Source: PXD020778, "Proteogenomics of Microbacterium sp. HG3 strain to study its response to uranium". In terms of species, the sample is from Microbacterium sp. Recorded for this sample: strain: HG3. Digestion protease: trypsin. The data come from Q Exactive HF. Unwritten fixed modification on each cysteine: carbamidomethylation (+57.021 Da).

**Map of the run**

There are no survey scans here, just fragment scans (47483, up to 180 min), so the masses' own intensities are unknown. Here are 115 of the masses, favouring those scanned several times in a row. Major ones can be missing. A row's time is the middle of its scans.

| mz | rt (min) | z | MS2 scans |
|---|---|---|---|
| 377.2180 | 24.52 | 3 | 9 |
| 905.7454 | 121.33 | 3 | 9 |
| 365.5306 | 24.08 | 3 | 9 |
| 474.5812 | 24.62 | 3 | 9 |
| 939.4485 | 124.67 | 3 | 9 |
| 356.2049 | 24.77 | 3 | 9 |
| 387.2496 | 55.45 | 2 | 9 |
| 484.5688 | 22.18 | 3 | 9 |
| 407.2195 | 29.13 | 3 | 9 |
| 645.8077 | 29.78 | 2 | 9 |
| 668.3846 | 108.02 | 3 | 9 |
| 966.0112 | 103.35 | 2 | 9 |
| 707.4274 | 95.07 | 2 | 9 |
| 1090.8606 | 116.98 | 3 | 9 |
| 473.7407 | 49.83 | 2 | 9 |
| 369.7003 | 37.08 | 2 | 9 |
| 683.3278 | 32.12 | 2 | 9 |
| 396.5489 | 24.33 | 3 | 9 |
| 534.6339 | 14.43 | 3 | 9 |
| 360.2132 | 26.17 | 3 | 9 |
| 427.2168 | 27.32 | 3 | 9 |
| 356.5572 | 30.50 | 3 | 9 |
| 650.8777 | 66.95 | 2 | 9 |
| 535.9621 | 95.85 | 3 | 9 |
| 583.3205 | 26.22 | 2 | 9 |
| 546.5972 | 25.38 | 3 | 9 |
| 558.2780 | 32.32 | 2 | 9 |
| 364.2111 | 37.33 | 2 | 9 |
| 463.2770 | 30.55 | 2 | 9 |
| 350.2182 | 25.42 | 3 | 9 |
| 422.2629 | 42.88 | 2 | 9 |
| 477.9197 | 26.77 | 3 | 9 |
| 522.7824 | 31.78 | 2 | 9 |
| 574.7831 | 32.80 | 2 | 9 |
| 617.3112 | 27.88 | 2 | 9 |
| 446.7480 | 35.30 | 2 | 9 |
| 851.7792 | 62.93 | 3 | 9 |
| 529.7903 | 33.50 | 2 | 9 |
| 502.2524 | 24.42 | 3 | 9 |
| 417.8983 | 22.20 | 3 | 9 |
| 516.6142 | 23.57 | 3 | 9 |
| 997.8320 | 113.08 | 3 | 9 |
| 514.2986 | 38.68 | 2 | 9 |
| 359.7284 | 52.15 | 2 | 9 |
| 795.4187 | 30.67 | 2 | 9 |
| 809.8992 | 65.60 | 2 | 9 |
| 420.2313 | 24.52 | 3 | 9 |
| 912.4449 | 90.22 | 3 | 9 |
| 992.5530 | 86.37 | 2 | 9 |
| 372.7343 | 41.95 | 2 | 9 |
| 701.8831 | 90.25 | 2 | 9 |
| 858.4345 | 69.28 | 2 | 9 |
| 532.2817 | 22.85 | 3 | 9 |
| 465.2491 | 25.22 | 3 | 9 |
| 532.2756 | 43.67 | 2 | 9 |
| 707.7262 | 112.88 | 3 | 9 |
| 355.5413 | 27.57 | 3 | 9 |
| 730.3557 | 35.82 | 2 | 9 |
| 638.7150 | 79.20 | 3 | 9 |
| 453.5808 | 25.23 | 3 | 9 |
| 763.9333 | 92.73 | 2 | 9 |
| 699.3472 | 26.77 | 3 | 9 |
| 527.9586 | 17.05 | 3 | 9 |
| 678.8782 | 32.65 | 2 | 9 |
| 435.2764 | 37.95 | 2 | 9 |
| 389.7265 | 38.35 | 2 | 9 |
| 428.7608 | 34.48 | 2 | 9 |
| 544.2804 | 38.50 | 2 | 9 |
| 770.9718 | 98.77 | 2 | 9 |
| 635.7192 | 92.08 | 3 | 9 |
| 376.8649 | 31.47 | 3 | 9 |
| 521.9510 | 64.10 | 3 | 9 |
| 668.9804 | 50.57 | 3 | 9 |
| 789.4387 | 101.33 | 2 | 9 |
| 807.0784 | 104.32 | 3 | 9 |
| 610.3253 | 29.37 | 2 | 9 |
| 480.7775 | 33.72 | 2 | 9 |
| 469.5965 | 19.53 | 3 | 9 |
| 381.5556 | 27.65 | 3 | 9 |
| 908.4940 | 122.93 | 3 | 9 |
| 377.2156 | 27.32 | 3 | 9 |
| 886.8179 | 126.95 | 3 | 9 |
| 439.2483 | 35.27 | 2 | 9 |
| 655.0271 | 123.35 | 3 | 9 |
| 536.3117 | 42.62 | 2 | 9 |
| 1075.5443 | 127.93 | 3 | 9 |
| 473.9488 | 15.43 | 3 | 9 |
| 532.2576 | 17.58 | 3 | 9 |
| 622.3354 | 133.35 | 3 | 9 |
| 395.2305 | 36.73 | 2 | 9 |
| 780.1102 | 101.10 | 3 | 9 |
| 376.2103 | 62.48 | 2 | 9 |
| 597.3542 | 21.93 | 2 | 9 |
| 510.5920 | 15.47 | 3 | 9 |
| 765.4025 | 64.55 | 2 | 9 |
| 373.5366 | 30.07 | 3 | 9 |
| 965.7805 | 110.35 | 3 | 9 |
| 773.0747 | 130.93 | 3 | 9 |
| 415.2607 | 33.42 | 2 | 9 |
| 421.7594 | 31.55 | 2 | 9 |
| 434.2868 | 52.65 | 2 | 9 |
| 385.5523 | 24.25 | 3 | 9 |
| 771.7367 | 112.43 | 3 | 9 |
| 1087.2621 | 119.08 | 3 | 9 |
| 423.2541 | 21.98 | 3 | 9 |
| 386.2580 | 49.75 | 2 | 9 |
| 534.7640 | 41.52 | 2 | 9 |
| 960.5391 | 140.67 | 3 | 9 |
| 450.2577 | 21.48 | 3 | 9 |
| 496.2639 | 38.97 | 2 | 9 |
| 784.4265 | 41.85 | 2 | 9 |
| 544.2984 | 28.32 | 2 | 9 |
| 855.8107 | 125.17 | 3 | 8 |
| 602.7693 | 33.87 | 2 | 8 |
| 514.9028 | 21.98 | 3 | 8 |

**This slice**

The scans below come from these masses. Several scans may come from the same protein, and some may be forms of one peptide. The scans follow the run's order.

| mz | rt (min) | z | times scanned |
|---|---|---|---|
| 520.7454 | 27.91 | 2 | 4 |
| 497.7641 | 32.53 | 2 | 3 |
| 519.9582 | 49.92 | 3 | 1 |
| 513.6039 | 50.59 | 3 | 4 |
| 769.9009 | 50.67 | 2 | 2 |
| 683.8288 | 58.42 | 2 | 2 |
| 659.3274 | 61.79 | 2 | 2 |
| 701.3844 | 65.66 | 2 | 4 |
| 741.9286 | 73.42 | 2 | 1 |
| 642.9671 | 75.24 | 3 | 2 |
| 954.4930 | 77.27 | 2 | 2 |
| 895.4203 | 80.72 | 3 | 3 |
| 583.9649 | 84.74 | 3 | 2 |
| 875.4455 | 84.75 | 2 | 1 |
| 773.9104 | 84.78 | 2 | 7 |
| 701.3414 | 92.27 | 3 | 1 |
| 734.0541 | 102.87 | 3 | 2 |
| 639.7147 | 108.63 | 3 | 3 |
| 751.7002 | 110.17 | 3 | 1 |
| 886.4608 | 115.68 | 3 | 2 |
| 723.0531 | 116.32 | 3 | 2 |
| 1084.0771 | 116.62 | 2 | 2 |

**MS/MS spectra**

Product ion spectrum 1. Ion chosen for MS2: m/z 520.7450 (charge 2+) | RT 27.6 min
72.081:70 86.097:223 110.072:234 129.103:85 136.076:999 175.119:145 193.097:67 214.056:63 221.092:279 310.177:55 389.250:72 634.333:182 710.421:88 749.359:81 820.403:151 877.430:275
Explained peaks: y1 175.119, y3 389.250, y5 634.333, y6 749.359, y7 820.403, y8 877.430, b2 221.092, a2 193.097, imm. L/I 86.097, imm. Y 136.076
Sequences that fit:
1. YGADNMITR | 99%

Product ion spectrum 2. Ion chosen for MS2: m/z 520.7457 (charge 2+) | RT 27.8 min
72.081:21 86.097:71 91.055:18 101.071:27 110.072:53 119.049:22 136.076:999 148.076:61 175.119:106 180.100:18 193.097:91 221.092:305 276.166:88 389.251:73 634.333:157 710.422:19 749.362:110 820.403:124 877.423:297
Same precursor as scan 1 and at about the same time. Recurring here: scan 1's b2, y1, y3, y5, y6, y7 and y8.
Explained peaks: y1 175.119, y2 276.166, y3 389.251, y5 634.333, y6 749.362, y7 820.403, y8 877.423, b2 221.092, a2 193.097, imm. L/I 86.097, imm. Y 136.076
Sequences that fit:
1. YGADNMITR | 99%

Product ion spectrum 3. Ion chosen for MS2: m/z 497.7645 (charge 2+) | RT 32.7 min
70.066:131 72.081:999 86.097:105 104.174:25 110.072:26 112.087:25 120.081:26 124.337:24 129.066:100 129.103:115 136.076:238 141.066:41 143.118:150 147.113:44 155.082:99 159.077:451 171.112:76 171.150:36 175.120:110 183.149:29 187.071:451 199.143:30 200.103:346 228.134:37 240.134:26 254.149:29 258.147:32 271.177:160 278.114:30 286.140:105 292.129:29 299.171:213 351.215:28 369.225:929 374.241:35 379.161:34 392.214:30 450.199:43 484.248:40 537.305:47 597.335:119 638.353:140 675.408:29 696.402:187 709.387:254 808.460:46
Explained peaks: y1 147.113, y3 374.241, y4 537.305, y5 638.353, y6 709.387, y7 808.460, b2 187.071, b3 286.140, y1-H2O 129.103, a2 159.077, a3 258.147, int. AV-CO 143.118, int. AV 171.112, int. NL 228.134, int. YN 278.114, int. TYN 379.161, int. ATYN 450.199, imm. V 72.081, imm. L/I 86.097, imm. Y 136.076
Sequences that fit:
1. DAVATYNLK | 99%
Another precursor seems to contribute: AGAVVLDPPR [z=2] - b2 129.066, y1 175.120, b3 200.103, b4 299.171, y3 369.225, y5 597.335, y6 696.402

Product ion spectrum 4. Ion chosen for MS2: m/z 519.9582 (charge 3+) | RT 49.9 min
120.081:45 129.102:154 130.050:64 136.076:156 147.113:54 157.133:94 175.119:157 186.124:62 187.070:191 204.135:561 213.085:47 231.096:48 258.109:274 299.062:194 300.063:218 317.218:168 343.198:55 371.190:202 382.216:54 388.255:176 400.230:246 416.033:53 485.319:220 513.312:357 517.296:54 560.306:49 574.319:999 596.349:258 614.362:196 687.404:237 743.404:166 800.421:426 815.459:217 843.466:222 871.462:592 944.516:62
Explained peaks: y1 147.113, y2 204.135, y3 317.218, y4 388.255, y5 517.296, y6 574.319, y7 687.404, y9 815.459, b4 400.230, b5 513.312, b6 614.362, b7 743.404, b8 800.421, b9 871.462, y1-H2O 129.102, y2-H2O 186.124, b4-H2O 382.216, b6-H2O 596.349, a5 485.319, a9 843.466, int. EG 187.070, int. TE-H2O 213.085, int. TE 231.096, int. EGA 258.109, int. EGAL 371.190
Sequences that fit:
1. RGVSLTEGALGEAIGK | 99%

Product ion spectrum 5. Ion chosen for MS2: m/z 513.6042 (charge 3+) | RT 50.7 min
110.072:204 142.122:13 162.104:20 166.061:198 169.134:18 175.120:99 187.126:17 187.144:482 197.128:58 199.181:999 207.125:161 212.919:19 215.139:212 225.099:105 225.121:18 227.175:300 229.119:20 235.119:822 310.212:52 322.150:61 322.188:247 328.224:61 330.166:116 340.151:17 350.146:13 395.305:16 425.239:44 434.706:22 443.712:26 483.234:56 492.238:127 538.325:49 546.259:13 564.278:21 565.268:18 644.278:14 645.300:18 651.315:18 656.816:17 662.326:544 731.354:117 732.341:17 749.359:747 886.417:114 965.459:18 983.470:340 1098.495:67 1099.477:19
Explained peaks: y1 175.120, y2 322.188, y4 565.268, y5 662.326, y6 749.359, y7 886.417, y7++ 443.712, y8 983.470, y8++ 492.238, y9 1098.495, y11++ 656.816, b2 227.175, b3 328.224, y5-NH3 645.300, y6-H2O 731.354, y7-H2O++ 434.706, y8-H2O 965.459, y8-H2O++ 483.234, b3-H2O 310.212, b5-H2O 538.325, a2 199.181, int. LT-CO 187.144, int. LT-H2O 197.128, int. PH-CO 207.125, int. LT 215.139, int. HS 225.099, int. ID 229.119, int. PH 235.119, int. PHS 322.150, int. TID 330.166, int. DPH 350.146, imm. H 110.072
Sequences that fit:
1. LLTIDPHSPNEFR | 99%

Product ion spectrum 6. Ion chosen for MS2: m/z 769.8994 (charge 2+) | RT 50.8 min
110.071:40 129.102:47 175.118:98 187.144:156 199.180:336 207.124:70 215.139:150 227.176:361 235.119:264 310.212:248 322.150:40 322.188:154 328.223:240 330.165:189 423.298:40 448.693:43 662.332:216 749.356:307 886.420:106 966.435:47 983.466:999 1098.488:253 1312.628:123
Same neutral mass as scan 5, in a different charge state and at about the same time. The peaks in common include scan 5's b3, y1, y2, y5, y6, y7, y8 and y9.
Explained peaks: y1 175.118, y2 322.188, y5 662.332, y6 749.356, y7 886.420, y8 983.466, y9 1098.488, y11 1312.628, b2 227.176, b3 328.223, y8-NH3 966.435, b3-H2O 310.212, b4-H2O 423.298, a2 199.180, int. LT-CO 187.144, int. PH-CO 207.124, int. LT 215.139, int. PH 235.119, int. PHS 322.150, int. TID 330.165, imm. H 110.071
Sequences that fit:
1. LLTIDPHSPNEFR | 99%

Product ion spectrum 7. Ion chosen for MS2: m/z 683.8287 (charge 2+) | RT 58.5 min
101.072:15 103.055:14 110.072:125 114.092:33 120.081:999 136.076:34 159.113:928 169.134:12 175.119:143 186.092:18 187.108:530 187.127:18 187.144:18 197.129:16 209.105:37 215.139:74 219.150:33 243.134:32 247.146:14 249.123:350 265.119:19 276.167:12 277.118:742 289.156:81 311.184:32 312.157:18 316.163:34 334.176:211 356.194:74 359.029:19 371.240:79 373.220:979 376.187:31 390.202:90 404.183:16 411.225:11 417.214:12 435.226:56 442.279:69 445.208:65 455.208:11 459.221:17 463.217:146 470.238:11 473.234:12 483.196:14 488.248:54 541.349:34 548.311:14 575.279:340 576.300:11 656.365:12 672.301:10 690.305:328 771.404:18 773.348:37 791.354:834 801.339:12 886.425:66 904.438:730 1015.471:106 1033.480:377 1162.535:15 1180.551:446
Explained peaks: y1 175.119, y2 276.167, y3 373.220, y4 488.248, y5 575.279, y6 690.305, y7 791.354, y8 904.438, y9 1033.480, y10 1180.551, b2 187.108, b3 334.176, b4 463.217, b5 576.300, y3-NH3 356.194, y4-H2O 470.238, y6-H2O 672.301, y7-H2O 773.348, y8-H2O 886.425, y9-H2O 1015.471, y10-H2O 1162.535, b3-H2O 316.163, b4-H2O 445.208, a2 159.113, a4 435.226, a5 548.311, int. LT-CO 187.144, int. LT-H2O 197.129, int. LT 215.139, int. VF-CO 219.150, int. EL 243.134, int. VF 247.146, int. FE-CO 249.123, int. FE 277.118, int. VFE 376.187, int. FEL 390.202, imm. F 120.081
Sequences that fit:
1. SVFELTDSDPTR | 99%

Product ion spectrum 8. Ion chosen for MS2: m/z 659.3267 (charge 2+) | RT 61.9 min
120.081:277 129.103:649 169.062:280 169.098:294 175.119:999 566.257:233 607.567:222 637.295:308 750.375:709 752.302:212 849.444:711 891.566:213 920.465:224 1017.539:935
Explained peaks: y1 175.119, y4 566.257, y5 637.295, y6 750.375, y7 849.444, y9 1017.539, b2-H2O 169.062, int. PA 169.098, imm. F 120.081
Sequences that fit:
1. EGNPAVLADFER | 99%

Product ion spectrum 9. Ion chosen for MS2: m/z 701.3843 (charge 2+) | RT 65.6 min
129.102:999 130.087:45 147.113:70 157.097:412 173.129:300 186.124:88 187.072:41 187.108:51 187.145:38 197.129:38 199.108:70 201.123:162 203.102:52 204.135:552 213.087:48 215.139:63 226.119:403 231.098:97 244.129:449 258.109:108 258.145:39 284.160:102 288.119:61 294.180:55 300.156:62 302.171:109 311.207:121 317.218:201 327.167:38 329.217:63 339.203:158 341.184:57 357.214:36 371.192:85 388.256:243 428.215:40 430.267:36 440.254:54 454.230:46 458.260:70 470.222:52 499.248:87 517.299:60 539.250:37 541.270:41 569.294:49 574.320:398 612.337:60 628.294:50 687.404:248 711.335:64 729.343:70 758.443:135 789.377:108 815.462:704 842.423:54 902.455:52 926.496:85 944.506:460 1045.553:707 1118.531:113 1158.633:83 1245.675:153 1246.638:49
Against scan 4, the neutral mass is about 156.10 Da lighter. Shared peaks include scan 4's y1, y2, y3, y4, y5, y6, y7 and y9. Moved by the same mass: that scan's b4 to 244.129 (b3 here), b5 to 357.214 (b4 here), b6 to 458.260 (b5 here).
Explained peaks: y1 147.113, y2 204.135, y3 317.218, y4 388.256, y5 517.299, y6 574.320, y7 687.404, y8 758.443, y9 815.462, y10 944.506, y11 1045.553, y12 1158.633, y13 1245.675, b2 157.097, b3 244.129, b4 357.214, b5 458.260, y1-NH3 130.087, y2-H2O 186.124, y2-NH3 187.108, y10-H2O 926.496, b3-H2O 226.119, b4-H2O 339.203, b5-H2O 440.254, b6-H2O 569.294, a2 129.102, a4 329.217, a5 430.267, int. SL-CO 173.129, int. EG 187.072, int. LT-CO 187.145, int. LT-H2O 197.129, int. SL 201.123, int. TE-CO 203.102, int. TE-H2O 213.087, int. LT 215.139, int. TE 231.098, int. EGA 258.109, int. SLT-H2O 284.160, int. TEG 288.119, int. LGE 300.156, int. SLT 302.171, int. EGAL 371.192
Sequences that fit:
1. GVSLTEGALGEAIGK | 99%

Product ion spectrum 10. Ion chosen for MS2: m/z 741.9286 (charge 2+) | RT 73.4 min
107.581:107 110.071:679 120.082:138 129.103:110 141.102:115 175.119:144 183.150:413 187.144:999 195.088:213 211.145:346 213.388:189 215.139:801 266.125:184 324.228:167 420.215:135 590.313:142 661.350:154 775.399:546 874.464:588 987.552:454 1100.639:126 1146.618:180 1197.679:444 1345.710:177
Explained peaks: y4 420.215, y6 590.313, y7 661.350, y8 775.399, y9 874.464, y10 987.552, y11 1100.639, y12 1197.679, b2 215.139, y1-H2O 129.103, a2 187.144, int. PL-CO 183.150, int. PL 211.145, int. PLL 324.228
Sequences that fit:
1. TIAPLLVNAGISADK | 99%

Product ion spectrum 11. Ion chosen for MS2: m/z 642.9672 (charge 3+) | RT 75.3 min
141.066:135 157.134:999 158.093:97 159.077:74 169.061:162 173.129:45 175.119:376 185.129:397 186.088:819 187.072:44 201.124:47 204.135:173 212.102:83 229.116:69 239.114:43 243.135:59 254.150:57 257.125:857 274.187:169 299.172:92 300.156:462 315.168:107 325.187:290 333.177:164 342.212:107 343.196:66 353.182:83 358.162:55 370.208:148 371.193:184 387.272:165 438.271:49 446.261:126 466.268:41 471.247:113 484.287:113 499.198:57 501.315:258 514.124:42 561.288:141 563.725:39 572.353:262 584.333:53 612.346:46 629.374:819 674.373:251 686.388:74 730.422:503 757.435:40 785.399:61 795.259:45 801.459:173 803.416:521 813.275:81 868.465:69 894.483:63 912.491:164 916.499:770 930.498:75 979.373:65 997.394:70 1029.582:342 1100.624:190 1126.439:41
Explained peaks: nothing assigned
Sequences that fit: unassigned
Several fragments fit a peptide of similar m/z: ANALLELDIEGK [z=2] - b2 186.088, y2 204.135, b3 257.125, y3 333.177, b4 370.208, y4 446.261, y5 561.288, y6 674.373, y7 803.416, y8 916.499, y9 1029.582, y10 1100.624

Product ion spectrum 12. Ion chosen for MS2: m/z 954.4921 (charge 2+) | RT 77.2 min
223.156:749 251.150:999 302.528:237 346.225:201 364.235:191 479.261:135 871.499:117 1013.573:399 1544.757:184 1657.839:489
Explained peaks: y9 871.499, y11 1013.573, y16 1544.757, y17 1657.839, b2 251.150, b3 364.235, b4 479.261, b3-H2O 346.225, a2 223.156
Sequences that fit:
1. HLIDEATDAAAVGDLAGLR | 90%

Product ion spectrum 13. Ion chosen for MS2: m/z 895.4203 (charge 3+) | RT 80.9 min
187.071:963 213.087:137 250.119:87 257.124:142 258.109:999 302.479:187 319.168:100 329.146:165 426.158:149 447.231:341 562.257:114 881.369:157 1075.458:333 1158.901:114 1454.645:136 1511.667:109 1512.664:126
Explained peaks: y3 319.168, y4 447.231, y5 562.257, y8 881.369, y10 1075.458, y13 1454.645, y14 1511.667, b2 187.071, b3 258.109, b4 329.146, b5-NH3 426.158, int. AAN 257.124, y14 iso1 1512.664
Sequences that fit:
1. DAAANYGGIGAVIGHEIGHGFDDQGSR | 90%

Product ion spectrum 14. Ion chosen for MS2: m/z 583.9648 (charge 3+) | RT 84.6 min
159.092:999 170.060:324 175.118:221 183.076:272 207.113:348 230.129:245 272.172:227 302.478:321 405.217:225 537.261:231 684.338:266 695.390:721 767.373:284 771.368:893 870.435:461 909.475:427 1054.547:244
Explained peaks: y4 537.261, y5 684.338, y6 771.368, y7 870.435, y9 1054.547, b8 767.373, y3-NH3 405.217, b2-NH3 183.076
Sequences that fit:
1. AQNPDAVAIVSFDQFK | 90%

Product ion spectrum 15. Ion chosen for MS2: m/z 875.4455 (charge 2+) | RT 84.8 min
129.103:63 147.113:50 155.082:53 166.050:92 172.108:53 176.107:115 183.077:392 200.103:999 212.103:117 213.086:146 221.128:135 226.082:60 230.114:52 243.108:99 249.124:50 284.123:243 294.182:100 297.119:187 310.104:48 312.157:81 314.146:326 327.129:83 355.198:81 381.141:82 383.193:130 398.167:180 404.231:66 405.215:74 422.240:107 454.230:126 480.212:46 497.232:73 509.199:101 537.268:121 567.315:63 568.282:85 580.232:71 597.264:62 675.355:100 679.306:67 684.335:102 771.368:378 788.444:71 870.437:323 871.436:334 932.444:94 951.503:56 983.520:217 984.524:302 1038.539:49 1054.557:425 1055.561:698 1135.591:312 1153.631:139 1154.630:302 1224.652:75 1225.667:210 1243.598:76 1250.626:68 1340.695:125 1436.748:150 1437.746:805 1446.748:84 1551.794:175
Same neutral mass as scan 14, in a different charge state and at about the same time. Recurring here: scan 14's y4, y5, y6, y7 and y9.
Explained peaks: y1 147.113, y2 294.182, y3 422.240, y4 537.268, y5 684.335, y6 771.368, y7 870.437, y8 983.520, y9 1054.557, y10 1153.631, y13 1436.748, b2 200.103, b3 314.146, b6 597.264, y1-H2O 129.103, y3-H2O 404.231, y3-NH3 405.215, b2-NH3 183.077, b3-NH3 297.119, b5-NH3 509.199, b6-NH3 580.232, b7-NH3 679.306, a2 172.108, int. NP 212.103, int. PD 213.086, int. QN 243.108, int. PDA 284.123, int. NPD 327.129, int. PDAV 383.193, int. NPDA 398.167, int. PDAVA 454.230, int. PDAVAI 567.315, y7 iso1 871.436
Sequences that fit:
1. AQNPDAVAIVSFDQFK | 99%

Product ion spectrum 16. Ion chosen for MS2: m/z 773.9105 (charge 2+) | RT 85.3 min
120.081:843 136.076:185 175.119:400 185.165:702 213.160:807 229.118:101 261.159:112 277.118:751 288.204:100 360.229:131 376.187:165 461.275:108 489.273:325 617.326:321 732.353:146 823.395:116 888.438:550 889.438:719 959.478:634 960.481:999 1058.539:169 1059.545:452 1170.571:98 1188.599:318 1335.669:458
Explained peaks: y1 175.119, y5 617.326, y6 732.353, y8 888.438, y9 959.478, y10 1058.539, b2 213.160, b3 360.229, b4 489.273, b10 1059.545, b11 1188.599, b11-H2O 1170.571, a2 185.165, a4 461.275, int. EV 229.118, int. LF 261.159, int. FE 277.118, int. FEV 376.187, imm. F 120.081
Sequences that fit:
1. VLFEVAGVDEELAR | 99%

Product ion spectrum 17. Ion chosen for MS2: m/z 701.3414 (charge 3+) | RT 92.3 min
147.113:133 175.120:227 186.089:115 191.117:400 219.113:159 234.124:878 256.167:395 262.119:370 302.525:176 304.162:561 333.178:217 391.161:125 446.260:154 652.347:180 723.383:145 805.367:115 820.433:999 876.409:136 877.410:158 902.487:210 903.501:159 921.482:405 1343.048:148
Explained peaks: nothing assigned
Sequences that fit: no confident match

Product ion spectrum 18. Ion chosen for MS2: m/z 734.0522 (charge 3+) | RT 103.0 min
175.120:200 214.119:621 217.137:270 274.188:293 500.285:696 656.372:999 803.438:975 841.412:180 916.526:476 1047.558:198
Explained peaks: y1 175.120, y2 274.188, y4 500.285, y6 656.372, y7 803.438, y8 916.526, y9 1047.558, b3 214.119, b10 841.412
Sequences that fit:
1. AAAVEAAEAGVGGVMLFGVPEVR | 90%

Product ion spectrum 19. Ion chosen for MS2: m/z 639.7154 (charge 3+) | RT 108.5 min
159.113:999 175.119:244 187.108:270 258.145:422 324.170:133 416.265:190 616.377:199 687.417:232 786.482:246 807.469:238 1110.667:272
Explained peaks: y1 175.119, y4 416.265, y6 616.377, y7 687.417, y8 786.482, y11 1110.667, b2 187.108, b3 258.145, b8 807.469, a2 159.113, int. SHV 324.170
Sequences that fit:
1. SVALISHVPQVVASLLAGR | 90%

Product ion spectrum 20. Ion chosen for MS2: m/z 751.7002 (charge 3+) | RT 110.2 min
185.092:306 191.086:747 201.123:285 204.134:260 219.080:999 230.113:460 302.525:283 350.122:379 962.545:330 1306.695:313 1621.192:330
Explained peaks: y2 204.134, y11 1306.695, b2 219.080, b3 350.122, a2 191.086
Sequences that fit:
1. M[+15.9949]AMAQLDAVLQDLRDYAQGK | 60%

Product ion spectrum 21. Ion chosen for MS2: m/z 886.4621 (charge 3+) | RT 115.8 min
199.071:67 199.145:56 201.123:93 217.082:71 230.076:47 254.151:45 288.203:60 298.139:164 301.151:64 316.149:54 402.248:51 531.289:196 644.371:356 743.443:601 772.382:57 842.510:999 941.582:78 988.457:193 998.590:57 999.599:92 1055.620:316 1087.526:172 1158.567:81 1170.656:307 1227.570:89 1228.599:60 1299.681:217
Explained peaks: y2 288.203, y3 402.248, y4 531.289, y5 644.371, y6 743.443, y7 842.510, y8 941.582, y9 998.590, y10 1055.620, y11 1170.656, y12 1299.681, b2 217.082, b3 316.149, b10 988.457, b11 1087.526, b12 1158.567, b2-H2O 199.071, b3-H2O 298.139, b13-H2O 1227.570, int. VV 199.145, int. TV 201.123, int. DGG 230.076
Sequences that fit:
1. DTVGESAKEAVASLEDGGVVVIENLR | 99%

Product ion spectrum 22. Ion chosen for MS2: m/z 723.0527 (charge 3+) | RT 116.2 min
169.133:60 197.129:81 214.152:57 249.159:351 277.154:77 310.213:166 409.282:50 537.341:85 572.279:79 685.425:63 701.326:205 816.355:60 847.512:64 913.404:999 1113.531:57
Explained peaks: y4 572.279, y5 701.326, y6 816.355, y7 913.404, y9 1113.531, b2 277.154, b6 685.425, a2 249.159, int. PV-CO 169.133, int. PV 197.129, int. LPV 310.213, int. PVLV 409.282, int. PVLVQ 537.341
Sequences that fit:
1. YLPVLVQAGLSLPDESYFR | 90%

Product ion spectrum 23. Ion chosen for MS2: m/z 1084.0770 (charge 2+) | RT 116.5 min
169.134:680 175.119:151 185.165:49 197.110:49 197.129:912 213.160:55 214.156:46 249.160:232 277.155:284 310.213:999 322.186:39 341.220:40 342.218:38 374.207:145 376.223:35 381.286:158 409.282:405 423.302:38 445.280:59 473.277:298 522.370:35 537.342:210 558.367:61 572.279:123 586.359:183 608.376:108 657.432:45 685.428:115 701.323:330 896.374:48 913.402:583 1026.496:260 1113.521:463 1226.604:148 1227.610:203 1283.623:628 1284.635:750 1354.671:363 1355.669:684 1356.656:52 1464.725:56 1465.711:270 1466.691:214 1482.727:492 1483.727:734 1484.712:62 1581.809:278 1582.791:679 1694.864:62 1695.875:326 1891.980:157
Same neutral mass as scan 22, at another charge and at about the same time. Recurring here: scan 22's b2, b6, y4, y5, y7 and y9.
Explained peaks: y1 175.119, y2 322.186, y4 572.279, y5 701.323, y7 913.402, y8 1026.496, y9 1113.521, y10 1226.604, y11 1283.623, y12 1354.671, y13 1482.727, y14 1581.809, y15 1694.864, b2 277.155, b3 374.207, b4 473.277, b5 586.359, b6 685.428, y7-NH3 896.374, y13-H2O 1464.725, y13-NH3 1465.711, a2 249.160, a4 445.280, a5 558.367, a6 657.432, int. PV-CO 169.134, int. VL-CO 185.165, int. PV 197.129, int. VL 213.160, int. LPV 310.213, int. LVQ 341.220, int. PVLV 409.282, int. PVLVQ 537.342, int. PVLVQA 608.376, y10 iso1 1227.610, y11 iso1 1284.635, y13 iso1 1483.727
Sequences that fit:
1. YLPVLVQAGLSLPDESYFR | 99%

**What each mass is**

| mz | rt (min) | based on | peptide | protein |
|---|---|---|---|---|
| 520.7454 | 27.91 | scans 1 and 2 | YGADNMITR | ABC transporter substrate-binding protein (A0AAJ5VCV5) |
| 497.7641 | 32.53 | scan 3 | DAVATYNLK | Peptidase M13 (A0ACD4B510) |
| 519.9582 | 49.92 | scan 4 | RGVSLTEGALGEAIGK | Peptidase M13 (A0ACD4B510) |
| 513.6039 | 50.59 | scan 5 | LLTIDPHSPNEFR | Peptidase M13 (A0ACD4B510) |
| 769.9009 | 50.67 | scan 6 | LLTIDPHSPNEFR | Peptidase M13 (A0ACD4B510) |
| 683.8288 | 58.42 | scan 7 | SVFELTDSDPTR | - |
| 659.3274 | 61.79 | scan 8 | EGNPAVLADFER | SDR family NAD(P)-dependent oxidoreductase (A0ACD4B5D3) |
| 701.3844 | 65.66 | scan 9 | GVSLTEGALGEAIGK | Peptidase M13 (A0ACD4B510) |
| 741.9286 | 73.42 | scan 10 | TIAPLLVNAGISADK | ABC transporter substrate-binding protein (A0AAJ5VCV5) |
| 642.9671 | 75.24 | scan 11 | unknown | - |
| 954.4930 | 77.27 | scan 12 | HLIDEATDAAAVGDLAGLR | - |
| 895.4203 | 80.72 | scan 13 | DAAANYGGIGAVIGHEIGHGFDDQGSR | Peptidase M13 (A0ACD4B510) |
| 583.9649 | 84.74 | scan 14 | AQNPDAVAIVSFDQFK | ABC transporter substrate-binding protein (A0AAJ5VCV5) |
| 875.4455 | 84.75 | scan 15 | AQNPDAVAIVSFDQFK | ABC transporter substrate-binding protein (A0AAJ5VCV5) |
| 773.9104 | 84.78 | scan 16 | VLFEVAGVDEELAR | rplP |
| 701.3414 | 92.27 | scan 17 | unknown | - |
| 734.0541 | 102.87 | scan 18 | AAAVEAAEAGVGGVMLFGVPEVR | - |
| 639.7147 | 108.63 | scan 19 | SVALISHVPQVVASLLAGR | - |
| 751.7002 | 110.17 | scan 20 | M[+15.9949]AMAQLDAVLQDLRDYAQGK (uncertain) | - |
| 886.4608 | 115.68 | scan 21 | DTVGESAKEAVASLEDGGVVVIENLR | - |
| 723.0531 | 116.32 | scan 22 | YLPVLVQAGLSLPDESYFR | Peptidase M13 (A0ACD4B510) |
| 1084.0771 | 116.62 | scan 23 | YLPVLVQAGLSLPDESYFR | Peptidase M13 (A0ACD4B510) |

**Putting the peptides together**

- Scans 1, 2, 10, 14 and 15: 3 peptides of ABC transporter substrate-binding protein (PWF71_04510, A0AAJ5VCV5, Microbacterium maritypicum). These scans cover residues 236-266 and 408-416 of its 418 residues.
- Scans 3, 4, 5, 6, 9, 13, 22 and 23: 6 peptides of Peptidase M13 (NMQ05_16415, A0ACD4B510, Microbacterium maritypicum). These scans cover residues 145-163, 216-224, 322-337, 474-500 and 608-620 of its 654 residues.